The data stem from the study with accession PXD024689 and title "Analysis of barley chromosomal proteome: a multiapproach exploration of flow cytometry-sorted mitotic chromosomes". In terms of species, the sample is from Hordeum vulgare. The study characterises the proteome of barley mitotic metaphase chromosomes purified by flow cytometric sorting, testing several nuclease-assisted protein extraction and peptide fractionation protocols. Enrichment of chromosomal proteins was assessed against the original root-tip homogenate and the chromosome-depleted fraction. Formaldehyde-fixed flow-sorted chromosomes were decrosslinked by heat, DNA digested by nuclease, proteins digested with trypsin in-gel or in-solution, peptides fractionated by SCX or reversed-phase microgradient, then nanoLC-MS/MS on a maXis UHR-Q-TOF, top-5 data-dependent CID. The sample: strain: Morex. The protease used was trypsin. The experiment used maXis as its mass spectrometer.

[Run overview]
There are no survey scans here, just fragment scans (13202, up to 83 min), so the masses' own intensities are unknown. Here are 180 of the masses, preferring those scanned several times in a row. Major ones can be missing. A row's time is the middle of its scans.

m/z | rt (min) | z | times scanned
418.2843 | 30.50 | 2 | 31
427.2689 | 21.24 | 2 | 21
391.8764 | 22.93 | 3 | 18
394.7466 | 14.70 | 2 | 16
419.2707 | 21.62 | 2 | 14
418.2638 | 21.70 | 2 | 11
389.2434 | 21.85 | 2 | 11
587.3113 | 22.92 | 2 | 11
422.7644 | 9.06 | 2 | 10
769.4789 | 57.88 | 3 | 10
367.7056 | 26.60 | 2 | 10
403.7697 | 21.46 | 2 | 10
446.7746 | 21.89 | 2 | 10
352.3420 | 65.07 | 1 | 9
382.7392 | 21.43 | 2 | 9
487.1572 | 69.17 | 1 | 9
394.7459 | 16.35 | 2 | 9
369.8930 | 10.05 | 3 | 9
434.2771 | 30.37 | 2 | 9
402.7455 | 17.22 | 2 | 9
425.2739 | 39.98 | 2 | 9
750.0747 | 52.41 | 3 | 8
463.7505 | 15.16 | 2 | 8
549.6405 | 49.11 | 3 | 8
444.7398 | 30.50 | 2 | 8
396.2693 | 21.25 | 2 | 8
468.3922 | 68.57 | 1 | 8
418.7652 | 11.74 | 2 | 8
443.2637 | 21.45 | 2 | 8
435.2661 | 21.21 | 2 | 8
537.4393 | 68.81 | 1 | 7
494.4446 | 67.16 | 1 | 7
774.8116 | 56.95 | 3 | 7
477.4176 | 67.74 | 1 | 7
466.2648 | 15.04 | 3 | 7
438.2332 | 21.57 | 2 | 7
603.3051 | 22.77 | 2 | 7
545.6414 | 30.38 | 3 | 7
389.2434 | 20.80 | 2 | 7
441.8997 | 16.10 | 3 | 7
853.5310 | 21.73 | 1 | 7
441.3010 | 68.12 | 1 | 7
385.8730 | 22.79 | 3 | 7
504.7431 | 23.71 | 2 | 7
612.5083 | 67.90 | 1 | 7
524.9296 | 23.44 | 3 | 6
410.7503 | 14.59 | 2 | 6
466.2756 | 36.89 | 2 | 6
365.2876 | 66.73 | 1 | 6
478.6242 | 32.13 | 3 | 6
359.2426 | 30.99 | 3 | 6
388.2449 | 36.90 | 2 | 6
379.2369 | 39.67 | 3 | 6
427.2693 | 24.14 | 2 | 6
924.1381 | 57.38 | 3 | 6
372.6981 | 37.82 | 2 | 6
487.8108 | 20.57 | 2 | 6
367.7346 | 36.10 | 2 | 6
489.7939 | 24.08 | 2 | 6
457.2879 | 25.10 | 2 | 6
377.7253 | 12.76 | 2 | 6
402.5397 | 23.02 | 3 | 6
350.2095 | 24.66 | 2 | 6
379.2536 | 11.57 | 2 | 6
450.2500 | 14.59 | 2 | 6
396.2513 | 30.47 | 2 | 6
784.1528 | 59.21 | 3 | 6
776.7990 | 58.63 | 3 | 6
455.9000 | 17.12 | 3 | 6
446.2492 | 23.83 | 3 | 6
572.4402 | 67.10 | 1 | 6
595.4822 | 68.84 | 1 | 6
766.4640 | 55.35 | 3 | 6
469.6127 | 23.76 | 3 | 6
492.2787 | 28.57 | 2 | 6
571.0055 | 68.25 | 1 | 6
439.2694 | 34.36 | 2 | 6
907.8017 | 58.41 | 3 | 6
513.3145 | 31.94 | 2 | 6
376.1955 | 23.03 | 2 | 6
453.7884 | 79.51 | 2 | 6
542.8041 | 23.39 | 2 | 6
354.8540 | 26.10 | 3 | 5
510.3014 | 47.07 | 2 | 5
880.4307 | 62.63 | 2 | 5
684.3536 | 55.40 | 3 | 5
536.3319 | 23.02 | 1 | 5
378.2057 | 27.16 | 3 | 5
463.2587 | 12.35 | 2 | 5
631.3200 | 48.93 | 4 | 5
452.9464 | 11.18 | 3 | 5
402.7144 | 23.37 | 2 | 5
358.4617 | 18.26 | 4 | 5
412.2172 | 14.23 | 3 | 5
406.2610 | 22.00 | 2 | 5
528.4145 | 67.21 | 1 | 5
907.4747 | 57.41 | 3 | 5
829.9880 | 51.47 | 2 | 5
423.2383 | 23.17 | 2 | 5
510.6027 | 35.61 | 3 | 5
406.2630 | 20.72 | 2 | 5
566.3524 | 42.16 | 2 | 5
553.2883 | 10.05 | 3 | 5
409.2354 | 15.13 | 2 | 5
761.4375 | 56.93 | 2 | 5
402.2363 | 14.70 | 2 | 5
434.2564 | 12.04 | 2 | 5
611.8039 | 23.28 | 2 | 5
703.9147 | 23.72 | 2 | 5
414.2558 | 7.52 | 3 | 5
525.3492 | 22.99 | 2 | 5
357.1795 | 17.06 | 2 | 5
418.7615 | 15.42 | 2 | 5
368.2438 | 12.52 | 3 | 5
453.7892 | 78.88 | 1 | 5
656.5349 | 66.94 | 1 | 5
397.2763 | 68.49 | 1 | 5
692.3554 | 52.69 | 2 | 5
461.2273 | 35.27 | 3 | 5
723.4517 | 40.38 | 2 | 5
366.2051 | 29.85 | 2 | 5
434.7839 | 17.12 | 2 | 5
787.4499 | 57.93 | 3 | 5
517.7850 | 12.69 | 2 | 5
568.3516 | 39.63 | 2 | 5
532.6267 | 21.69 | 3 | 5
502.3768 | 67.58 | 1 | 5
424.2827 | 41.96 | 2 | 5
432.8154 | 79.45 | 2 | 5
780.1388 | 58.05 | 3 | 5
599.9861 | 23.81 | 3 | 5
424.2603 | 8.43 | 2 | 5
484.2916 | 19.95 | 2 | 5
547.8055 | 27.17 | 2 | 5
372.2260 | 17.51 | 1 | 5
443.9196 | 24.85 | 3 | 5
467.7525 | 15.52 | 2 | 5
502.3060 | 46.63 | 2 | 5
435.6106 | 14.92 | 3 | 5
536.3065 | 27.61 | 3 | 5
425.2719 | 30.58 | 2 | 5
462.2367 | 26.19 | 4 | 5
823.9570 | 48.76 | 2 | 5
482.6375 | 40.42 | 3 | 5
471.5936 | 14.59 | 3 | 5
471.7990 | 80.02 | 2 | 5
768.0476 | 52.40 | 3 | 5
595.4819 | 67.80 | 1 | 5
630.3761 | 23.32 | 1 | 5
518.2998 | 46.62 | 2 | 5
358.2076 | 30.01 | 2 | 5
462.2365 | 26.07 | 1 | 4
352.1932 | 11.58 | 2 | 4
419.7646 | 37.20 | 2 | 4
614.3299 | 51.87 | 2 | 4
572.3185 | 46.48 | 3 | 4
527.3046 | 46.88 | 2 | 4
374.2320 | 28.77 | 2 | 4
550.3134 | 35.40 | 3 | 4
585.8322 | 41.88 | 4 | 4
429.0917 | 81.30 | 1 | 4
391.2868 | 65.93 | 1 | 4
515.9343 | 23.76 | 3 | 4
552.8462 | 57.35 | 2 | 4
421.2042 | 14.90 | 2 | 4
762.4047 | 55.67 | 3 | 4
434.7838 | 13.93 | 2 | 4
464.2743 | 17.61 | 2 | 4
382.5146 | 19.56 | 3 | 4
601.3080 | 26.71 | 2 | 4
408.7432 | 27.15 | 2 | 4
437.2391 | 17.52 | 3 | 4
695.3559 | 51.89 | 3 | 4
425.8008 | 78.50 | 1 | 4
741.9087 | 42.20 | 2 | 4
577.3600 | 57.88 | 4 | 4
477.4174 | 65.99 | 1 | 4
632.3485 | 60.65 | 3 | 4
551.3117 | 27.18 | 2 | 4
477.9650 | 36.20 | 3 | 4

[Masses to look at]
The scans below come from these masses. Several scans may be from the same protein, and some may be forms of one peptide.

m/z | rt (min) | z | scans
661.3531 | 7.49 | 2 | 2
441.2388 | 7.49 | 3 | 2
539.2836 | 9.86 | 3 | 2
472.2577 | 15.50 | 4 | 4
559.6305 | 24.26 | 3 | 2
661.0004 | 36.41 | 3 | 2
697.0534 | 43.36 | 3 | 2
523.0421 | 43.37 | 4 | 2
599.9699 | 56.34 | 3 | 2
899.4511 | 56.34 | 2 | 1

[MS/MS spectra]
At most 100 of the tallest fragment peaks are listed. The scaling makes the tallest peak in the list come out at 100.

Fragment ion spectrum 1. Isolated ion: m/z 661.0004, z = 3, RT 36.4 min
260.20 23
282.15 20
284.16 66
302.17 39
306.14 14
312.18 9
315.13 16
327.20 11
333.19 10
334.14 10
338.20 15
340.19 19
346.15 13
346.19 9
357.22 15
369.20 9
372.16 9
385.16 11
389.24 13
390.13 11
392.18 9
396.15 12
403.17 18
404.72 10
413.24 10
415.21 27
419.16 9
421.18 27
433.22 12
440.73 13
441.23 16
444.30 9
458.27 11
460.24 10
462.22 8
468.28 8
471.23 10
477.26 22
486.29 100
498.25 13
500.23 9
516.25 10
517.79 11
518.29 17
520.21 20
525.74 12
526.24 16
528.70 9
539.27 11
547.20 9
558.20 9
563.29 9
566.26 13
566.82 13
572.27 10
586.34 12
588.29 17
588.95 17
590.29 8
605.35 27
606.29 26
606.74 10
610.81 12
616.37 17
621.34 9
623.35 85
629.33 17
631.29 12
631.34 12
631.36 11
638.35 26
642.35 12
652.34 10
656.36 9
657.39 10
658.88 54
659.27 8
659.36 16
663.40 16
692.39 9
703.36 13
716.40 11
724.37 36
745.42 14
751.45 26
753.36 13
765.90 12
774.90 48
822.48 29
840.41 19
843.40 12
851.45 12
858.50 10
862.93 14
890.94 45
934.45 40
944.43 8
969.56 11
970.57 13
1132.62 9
Annotated peaks: y2 at 260.20, y3 at 389.24, y4 at 486.29, y5 at 623.35, y5^2 at 312.18, y6 at 751.45, y7 at 822.48, y8 at 969.56, y9 at 1132.62, y9^2 at 566.82, y10^2 at 631.34, y12^2 at 724.37, y13^2 at 774.90, y14^2 at 840.41, y15^2 at 890.94, y16^2 at 934.45, b3 at 302.17, b4 at 433.22, y4-18 at 468.28, y5-18 at 605.35, b3-18 at 284.16, b4-18 at 415.21, b5-18 at 516.25, internal-TMT at 334.14, internal-PEL at 340.19, internal-MTAD at 419.16, internal-STMT at 421.18
Possible identities: {"ISTMTADEYFAKHPELK": "99%"}

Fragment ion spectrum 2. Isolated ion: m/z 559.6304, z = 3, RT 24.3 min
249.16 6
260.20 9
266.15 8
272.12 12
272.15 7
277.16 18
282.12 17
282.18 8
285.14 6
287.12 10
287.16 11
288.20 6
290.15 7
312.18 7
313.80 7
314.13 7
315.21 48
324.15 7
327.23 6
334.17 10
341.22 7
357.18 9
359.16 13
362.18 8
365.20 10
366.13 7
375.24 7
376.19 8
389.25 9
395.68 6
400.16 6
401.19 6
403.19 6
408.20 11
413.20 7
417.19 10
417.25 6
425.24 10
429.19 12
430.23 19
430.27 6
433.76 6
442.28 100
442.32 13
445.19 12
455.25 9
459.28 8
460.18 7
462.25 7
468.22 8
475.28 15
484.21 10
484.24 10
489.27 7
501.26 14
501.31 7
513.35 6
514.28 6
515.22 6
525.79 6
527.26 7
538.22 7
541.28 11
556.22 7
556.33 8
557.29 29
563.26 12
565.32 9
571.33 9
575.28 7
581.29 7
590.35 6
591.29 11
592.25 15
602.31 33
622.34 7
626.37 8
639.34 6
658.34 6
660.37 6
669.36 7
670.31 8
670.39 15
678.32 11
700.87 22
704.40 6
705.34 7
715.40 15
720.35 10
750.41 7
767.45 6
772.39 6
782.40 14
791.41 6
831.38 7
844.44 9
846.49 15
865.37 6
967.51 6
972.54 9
Annotated peaks: y3 at 315.21, y4 at 430.23, y5 at 501.26, y6 at 602.31, y7 at 715.40, y8 at 844.44, y9 at 972.54, y13^2 at 700.87, y14^2 at 782.40, b2 at 277.16, b3 at 334.17, b6 at 705.34, y4-17 at 413.20, y5-17 at 484.24, a2 at 249.16, internal-GSH at 282.12, internal-TADA at 359.16, internal-GSHF at 429.19
Possible identities: {"IYGSHFKEITADAPK": "99%"}

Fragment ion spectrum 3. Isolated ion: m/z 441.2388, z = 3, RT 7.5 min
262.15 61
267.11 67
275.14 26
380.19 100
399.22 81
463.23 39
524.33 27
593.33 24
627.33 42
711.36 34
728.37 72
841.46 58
Annotated peaks: y2 at 262.15, y3 at 399.22, y5 at 627.33, y6 at 728.37, y7 at 841.46, y6-17 at 711.36, b4-18 at 463.23, internal-EH at 267.11, internal-IEH at 380.19
Possible identities: {"TIEHLTEVHSR": "99%"}

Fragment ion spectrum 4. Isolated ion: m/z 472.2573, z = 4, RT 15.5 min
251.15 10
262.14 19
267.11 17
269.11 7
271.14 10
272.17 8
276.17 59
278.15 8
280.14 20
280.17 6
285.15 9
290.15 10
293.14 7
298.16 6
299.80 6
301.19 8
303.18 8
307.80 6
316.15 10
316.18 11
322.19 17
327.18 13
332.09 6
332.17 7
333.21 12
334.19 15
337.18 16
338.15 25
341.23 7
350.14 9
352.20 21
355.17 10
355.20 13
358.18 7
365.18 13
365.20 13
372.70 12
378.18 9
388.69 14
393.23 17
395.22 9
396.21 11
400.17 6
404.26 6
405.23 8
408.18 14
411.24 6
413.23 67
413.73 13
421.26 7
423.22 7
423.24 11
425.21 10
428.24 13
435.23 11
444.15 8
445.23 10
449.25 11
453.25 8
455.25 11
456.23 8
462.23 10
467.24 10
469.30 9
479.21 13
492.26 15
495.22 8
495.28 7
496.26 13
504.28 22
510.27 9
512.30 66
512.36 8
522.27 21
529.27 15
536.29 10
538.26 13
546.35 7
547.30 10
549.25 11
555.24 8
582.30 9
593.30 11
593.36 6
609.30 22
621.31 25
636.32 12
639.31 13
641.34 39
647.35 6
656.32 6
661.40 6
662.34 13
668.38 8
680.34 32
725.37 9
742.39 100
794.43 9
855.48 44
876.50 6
Annotated peaks: y2 at 276.17, y3 at 413.23, y4 at 512.30, y5 at 641.34, y6 at 742.39, y7 at 855.48, y7^2 at 428.24, y9^2 at 547.30, y9^3 at 365.20, b4 at 393.23, b5 at 522.27, b6^2 at 290.15, b7 at 680.34, y3-18 at 395.22, y3-17 at 396.21, y6-17 at 725.37, b7-18 at 662.34, internal-AAH at 280.14, internal-AHE at 338.15, internal-ITH at 352.20
Possible identities: {"LAAHEGTITHLTEVHTR": "99%"}

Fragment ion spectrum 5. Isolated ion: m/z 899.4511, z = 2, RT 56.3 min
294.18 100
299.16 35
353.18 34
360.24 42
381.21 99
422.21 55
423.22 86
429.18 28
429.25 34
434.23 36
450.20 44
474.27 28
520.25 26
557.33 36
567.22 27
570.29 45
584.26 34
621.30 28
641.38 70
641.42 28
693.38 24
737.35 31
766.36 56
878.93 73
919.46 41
Annotated peaks: y2 at 294.18, y3 at 381.21, y5 at 641.38, y7 at 919.46, b7 at 766.36
Possible identities: {"AQEVSNHIYDFISKF": "90%"}

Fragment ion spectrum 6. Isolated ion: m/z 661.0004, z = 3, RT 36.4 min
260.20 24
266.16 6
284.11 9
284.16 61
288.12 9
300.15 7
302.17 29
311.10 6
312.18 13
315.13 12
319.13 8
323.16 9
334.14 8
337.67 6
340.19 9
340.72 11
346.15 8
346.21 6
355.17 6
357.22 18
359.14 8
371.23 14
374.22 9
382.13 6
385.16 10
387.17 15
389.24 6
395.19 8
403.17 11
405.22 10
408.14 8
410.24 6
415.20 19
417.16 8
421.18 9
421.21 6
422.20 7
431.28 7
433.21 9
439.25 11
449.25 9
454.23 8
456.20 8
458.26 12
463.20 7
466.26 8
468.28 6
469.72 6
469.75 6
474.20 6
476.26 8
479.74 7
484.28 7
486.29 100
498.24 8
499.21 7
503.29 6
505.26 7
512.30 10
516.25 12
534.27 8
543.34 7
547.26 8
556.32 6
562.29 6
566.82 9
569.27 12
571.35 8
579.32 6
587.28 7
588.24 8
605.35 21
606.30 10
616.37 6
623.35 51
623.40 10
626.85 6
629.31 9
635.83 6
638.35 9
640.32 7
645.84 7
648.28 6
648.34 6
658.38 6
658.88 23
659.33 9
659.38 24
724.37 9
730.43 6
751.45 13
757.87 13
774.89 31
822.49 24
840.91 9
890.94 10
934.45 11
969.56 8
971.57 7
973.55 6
Same precursor as scan 1 and at about the same time. The peaks in common include that scan's y6, y7, y8, y9^2, y12^2, y13^2, y15^2 and y16^2.
Annotated peaks: y2 at 260.20, y3 at 389.24, y4 at 486.29, y5 at 623.35, y5^2 at 312.18, y6 at 751.45, y7 at 822.49, y8 at 969.56, y9^2 at 566.82, y12^2 at 724.37, y13^2 at 774.89, y15^2 at 890.94, y16^2 at 934.45, b3 at 302.17, b4 at 433.21, y3-18 at 371.23, y4-18 at 468.28, y5-18 at 605.35, b3-18 at 284.16, b4-18 at 415.20, b5-18 at 516.25, a4 at 405.22, internal-TMT at 334.14, internal-PEL at 340.19, internal-DEY at 408.14, internal-TADE at 417.16, internal-STMT at 421.18
Possible identities: {"ISTMTADEYFAKHPELK": "99%"}

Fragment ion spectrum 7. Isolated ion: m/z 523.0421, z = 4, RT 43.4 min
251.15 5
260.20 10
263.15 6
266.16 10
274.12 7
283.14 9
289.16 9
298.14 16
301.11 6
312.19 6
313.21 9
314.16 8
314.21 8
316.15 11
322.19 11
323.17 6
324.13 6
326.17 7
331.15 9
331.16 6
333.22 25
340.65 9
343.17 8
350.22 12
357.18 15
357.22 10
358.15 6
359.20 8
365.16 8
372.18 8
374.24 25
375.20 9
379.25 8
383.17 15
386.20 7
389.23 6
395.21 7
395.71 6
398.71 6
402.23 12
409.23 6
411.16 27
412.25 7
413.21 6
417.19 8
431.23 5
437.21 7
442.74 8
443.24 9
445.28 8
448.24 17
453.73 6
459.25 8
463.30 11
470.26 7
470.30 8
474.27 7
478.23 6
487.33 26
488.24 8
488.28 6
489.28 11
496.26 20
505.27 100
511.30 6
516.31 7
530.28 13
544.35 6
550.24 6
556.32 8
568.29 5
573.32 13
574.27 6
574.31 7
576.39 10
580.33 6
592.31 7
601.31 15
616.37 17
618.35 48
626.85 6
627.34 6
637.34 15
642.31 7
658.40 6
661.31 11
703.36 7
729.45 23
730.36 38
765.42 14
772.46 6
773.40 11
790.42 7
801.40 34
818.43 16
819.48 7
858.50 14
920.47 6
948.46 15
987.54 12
Annotated peaks: y2 at 260.20, y3 at 374.24, y4 at 487.33, y5 at 616.37, y6 at 729.45, y7 at 858.50, y8 at 987.54, y10^2 at 626.85, b3 at 314.21, y3-17 at 357.22, y4-17 at 470.30
Possible identities: {"SLLSDAHLHKEELELNLK": "90%"}
Probably co-isolated: MREIAEAFLGNSVK, 3+, precursor 522.28. Ions: y3 at 333.22, b3 at 417.19, b4 at 530.28, b5 at 601.31, b6 at 730.36, b7 at 801.40, b8 at 948.46

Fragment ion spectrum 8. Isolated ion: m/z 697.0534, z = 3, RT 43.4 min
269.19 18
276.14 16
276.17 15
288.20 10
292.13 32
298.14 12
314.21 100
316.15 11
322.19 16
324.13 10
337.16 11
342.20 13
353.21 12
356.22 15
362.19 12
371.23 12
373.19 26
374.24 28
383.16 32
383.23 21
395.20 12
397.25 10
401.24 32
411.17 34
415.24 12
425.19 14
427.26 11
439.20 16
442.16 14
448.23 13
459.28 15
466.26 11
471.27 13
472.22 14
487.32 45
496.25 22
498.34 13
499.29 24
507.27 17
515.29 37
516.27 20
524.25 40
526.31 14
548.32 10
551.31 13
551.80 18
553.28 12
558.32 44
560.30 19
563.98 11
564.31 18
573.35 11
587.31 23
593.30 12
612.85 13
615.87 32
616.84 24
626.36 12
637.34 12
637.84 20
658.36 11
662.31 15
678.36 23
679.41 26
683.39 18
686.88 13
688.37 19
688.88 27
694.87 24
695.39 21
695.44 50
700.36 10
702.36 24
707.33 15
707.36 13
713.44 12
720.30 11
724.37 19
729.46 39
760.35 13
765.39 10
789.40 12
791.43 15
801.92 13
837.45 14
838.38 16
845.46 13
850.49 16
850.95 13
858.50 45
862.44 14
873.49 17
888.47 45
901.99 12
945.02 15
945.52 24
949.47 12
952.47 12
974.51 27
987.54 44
Same neutral mass as scan 7, at another charge and at about the same time. The peaks in common include that scan's b3, y3, y4, y6, y7 and y8.
Annotated peaks: y3 at 374.24, y4 at 487.32, y6 at 729.46, y7 at 858.50, y8 at 987.54, y9^2 at 558.32, y11^2 at 683.39, y15^2 at 888.47, y16^2 at 945.02, b3 at 314.21, b4 at 401.24, b5 at 516.27, b6 at 587.31, b7 at 724.37, b8 at 837.45, b9 at 974.51, b10^2 at 551.80, b14^2 at 801.92, y6-18^2 at 356.22, b4-18 at 383.23, internal-AHL at 322.19, internal-DAH at 324.13, internal-HKE at 395.20, internal-SDAH at 411.17, internal-HKEE at 524.25, y16^2 isotope at 945.52
Possible identities: {"SLLSDAHLHKEELELNLK": "99%"}

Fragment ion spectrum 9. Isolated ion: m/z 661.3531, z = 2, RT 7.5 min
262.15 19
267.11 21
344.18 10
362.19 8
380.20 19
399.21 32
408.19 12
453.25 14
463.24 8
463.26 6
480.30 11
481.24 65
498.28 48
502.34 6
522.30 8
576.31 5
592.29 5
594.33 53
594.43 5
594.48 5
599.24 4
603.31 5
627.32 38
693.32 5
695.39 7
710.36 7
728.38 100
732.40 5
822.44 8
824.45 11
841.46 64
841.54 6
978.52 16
The same neutral mass as scan 3, in a different charge state and at about the same time. Recurring here: scan 3's y2, y3, y5, y6 and y7.
Annotated peaks: y2 at 262.15, y3 at 399.21, y4 at 498.28, y5 at 627.32, y6 at 728.38, y7 at 841.46, y8 at 978.52, b3 at 344.18, b4 at 481.24, b5 at 594.33, b6 at 695.39, y6-18 at 710.36, b4-18 at 463.24, b5-18 at 576.31, a4 at 453.25, internal-EH at 267.11, internal-IEH-18 at 362.19, internal-IEH at 380.20
Possible identities: {"TIEHLTEVHSR": "99%"}

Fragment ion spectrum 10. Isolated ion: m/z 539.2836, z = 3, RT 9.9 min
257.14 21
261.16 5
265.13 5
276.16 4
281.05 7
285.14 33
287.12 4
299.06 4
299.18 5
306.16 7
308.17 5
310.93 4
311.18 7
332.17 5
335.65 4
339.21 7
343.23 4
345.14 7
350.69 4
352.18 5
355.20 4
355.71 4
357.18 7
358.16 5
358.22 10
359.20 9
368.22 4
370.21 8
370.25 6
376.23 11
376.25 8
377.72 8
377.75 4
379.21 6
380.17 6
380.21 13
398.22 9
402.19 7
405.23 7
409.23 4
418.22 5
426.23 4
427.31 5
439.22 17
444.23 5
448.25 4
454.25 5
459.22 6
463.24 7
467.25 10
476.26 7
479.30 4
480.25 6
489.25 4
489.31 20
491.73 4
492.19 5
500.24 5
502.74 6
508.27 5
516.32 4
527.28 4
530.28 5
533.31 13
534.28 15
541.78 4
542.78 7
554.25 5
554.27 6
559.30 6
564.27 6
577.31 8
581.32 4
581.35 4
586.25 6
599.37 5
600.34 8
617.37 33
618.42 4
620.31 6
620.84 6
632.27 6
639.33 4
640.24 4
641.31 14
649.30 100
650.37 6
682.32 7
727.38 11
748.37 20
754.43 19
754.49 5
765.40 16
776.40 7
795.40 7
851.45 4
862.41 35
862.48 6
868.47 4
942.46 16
Annotated peaks: y3 at 376.23, y4 at 489.31, y5 at 617.37, y6 at 754.43, y6^2 at 377.72, y7 at 868.47, y9^2 at 541.78, b3 at 405.23, b4 at 534.28, b5 at 649.30, b6 at 748.37, b7 at 862.41, b8^2 at 500.24, b9^2 at 564.27, y3-18 at 358.22, y3-17 at 359.20, y5-17 at 600.34, y7-17 at 851.45, y7-17^2 at 426.23, b5-17 at 632.27, b8-17^2 at 491.73, internal-QLQ at 370.21, internal-HQL at 379.21, internal-NHQ at 380.17
Possible identities: {"RTFEDVNHQLQTK": "99%"}
Probably co-isolated: HFIQDYEK, 2+, precursor 540.27. Ions: y2 at 276.16, b2 at 285.14, y3 at 439.22, y4 at 554.25, b5 at 641.31, y6 at 795.40, y7 at 942.46

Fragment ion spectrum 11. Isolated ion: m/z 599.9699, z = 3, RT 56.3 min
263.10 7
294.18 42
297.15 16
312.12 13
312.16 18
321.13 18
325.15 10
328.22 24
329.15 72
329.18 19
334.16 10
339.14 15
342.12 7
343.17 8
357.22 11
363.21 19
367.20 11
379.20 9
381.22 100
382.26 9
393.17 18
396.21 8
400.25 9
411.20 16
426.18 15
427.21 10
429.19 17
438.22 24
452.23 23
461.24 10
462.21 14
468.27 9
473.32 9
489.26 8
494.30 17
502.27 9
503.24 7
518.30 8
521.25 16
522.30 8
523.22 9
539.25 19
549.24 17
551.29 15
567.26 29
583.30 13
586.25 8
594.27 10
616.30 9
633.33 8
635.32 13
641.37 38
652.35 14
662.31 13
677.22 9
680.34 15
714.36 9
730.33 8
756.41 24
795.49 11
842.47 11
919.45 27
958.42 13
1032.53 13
The same neutral mass as scan 5, at another charge and at about the same time. Recurring here: scan 5's y2, y3, y5 and y7.
Annotated peaks: y2 at 294.18, y3 at 381.22, y4 at 494.30, y5 at 641.37, y6 at 756.41, y7 at 919.45, y8 at 1032.53, b3 at 329.15, y3-18 at 363.21, y10-18^2 at 633.33, b3-17 at 312.12, b4-17 at 411.20, internal-SNH-18 at 321.13, internal-SNH at 339.14, internal-SNHI at 452.23, internal-IYDF at 539.25
Possible identities: {"AQEVSNHIYDFISKF": "99%"}

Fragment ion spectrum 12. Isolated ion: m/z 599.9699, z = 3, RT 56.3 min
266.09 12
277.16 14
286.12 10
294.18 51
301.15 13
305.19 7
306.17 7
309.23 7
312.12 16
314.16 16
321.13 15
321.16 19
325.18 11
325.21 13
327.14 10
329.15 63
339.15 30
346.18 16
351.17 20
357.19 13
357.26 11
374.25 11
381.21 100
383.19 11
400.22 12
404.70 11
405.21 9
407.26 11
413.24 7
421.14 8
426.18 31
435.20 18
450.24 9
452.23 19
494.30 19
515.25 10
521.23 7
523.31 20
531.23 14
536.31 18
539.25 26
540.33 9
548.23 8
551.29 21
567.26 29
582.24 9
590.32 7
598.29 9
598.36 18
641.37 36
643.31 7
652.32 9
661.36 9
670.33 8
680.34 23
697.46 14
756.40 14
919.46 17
The same precursor as scan 11 and at about the same time. Shared peaks include that scan's b3, y2, y3, y4, y5, y6 and y7.
Annotated peaks: y2 at 294.18, y3 at 381.21, y4 at 494.30, y5 at 641.37, y6 at 756.40, y7 at 919.46, b3 at 329.15, b5 at 515.25, y2-17 at 277.16, b3-17 at 312.12, a3 at 301.15, internal-SNHI at 452.23, internal-IYDF at 539.25
Possible identities: {"AQEVSNHIYDFISKF": "99%"}

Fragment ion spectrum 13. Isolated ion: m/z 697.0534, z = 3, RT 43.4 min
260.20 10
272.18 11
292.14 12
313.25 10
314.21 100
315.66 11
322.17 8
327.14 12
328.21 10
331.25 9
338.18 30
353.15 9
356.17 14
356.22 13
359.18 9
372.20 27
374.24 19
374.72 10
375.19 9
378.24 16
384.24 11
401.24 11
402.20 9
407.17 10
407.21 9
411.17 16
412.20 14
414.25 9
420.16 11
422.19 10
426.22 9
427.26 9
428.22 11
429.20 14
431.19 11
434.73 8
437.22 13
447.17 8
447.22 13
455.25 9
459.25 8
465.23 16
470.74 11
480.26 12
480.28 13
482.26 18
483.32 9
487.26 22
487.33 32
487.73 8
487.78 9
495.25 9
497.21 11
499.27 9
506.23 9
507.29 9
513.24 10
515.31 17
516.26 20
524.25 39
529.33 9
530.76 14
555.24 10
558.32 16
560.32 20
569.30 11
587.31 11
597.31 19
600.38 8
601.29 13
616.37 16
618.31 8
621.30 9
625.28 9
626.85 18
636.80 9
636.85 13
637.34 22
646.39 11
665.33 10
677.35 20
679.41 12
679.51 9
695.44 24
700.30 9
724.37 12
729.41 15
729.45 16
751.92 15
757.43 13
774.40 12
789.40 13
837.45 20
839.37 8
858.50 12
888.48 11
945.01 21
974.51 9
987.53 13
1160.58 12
The same precursor as scan 8 and at about the same time. Recurring here: that scan's y3, y4, y6, y7, y8, y9^2, y15^2 and y16^2.
Annotated peaks: y2 at 260.20, y3 at 374.24, y4 at 487.33, y5 at 616.37, y6 at 729.45, y7 at 858.50, y8 at 987.53, y9^2 at 558.32, y10^2 at 626.85, y12^2 at 751.92, y15^2 at 888.48, y16^2 at 945.01, b3 at 314.21, b4 at 401.24, b5 at 516.26, b6 at 587.31, b7 at 724.37, b8 at 837.45, b9 at 974.51, y6-18^2 at 356.22, b6-18 at 569.30, internal-AHLH at 459.25, internal-HKEE at 524.25
Possible identities: {"SLLSDAHLHKEELELNLK": "99%"}

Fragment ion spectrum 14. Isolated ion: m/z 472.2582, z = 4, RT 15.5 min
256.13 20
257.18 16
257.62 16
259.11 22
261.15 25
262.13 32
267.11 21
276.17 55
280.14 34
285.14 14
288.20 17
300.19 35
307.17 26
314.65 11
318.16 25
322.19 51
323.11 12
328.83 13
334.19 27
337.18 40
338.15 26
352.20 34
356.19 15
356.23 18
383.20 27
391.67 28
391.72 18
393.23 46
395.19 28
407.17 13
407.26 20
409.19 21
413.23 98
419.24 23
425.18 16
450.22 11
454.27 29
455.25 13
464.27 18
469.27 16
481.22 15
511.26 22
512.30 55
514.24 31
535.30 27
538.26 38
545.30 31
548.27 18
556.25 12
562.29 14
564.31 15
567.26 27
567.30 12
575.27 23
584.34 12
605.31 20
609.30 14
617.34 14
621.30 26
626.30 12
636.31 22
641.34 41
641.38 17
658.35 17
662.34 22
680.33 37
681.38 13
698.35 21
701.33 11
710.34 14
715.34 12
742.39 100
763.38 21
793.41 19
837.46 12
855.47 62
Same precursor as scan 4 and at about the same time. Shared peaks include that scan's b4, b7, y2, y3, y4, y5, y6 and y7.
Annotated peaks: y2 at 276.17, y3 at 413.23, y4 at 512.30, y5 at 641.34, y6 at 742.39, y7 at 855.47, b4 at 393.23, b7 at 680.33, b8 at 793.41, y7-18 at 837.46, y7-18^2 at 419.24, b7-18 at 662.34, internal-AAH at 280.14, internal-ITH-18 at 334.19, internal-AHE at 338.15, internal-ITH at 352.20, internal-HEGT at 425.18
Possible identities: {"LAAHEGTITHLTEVHTR": "99%"}

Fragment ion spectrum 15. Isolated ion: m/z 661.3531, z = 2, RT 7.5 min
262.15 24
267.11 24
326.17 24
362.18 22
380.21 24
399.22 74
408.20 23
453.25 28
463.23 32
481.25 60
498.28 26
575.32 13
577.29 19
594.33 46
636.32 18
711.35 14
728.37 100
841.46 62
Same precursor as scan 9 and at about the same time. The peaks in common include that scan's b4, b5, y2, y3, y4, y6 and y7.
Annotated peaks: y2 at 262.15, y3 at 399.22, y4 at 498.28, y6 at 728.37, y7 at 841.46, b4 at 481.25, b5 at 594.33, y6-17 at 711.35, b3-18 at 326.17, b4-18 at 463.23, b8-18^2 at 453.25, internal-EH at 267.11
Possible identities: {"TIEHLTEVHSR": "99%"}

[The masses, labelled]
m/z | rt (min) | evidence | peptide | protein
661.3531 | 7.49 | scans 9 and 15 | TIEHLTEVHSR | Uncharacterized protein (M0WE81)
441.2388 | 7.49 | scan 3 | TIEHLTEVHSR | Uncharacterized protein (M0WE81)
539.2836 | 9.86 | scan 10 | RTFEDVNHQLQTK | ATP synthase subunit d, mitochondrial (A0A8I6XE20)
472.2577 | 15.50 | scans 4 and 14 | LAAHEGTITHLTEVHTR | Uncharacterized protein (M0WE81)
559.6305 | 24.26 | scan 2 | IYGSHFKEITADAPK | RNA helicase (A0A8I7BE25)
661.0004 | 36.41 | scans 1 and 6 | ISTMTADEYFAKHPELK | ATP synthase subunit d, mitochondrial (A0A8I6XE20)
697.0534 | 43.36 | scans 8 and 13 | SLLSDAHLHKEELELNLK | Uncharacterized protein (M0WE81)
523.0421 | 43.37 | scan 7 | SLLSDAHLHKEELELNLK | Uncharacterized protein (M0WE81)
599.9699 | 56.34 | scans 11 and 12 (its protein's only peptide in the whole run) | AQEVSNHIYDFISKF | soluble epoxide hydrolase (A0A287SUL6) (rests on one peptide)
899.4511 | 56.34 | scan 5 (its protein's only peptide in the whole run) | AQEVSNHIYDFISKF | soluble epoxide hydrolase (A0A287SUL6) (rests on one peptide)

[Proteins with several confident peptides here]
- Scans 1, 6 and 10: 2 peptides of ATP synthase subunit d, mitochondrial (LOC123426649, A0A8I6XE20). These scans cover residues 41-53 and 137-153 of its 167 residues.
- Scans 3, 4, 7, 8, 9, 13, 14 and 15: 3 peptides of Uncharacterized protein (LOC123427605, M0WE81). These scans cover residues 742-759, 1104-1114 and 1308-1324 of its 1785 residues.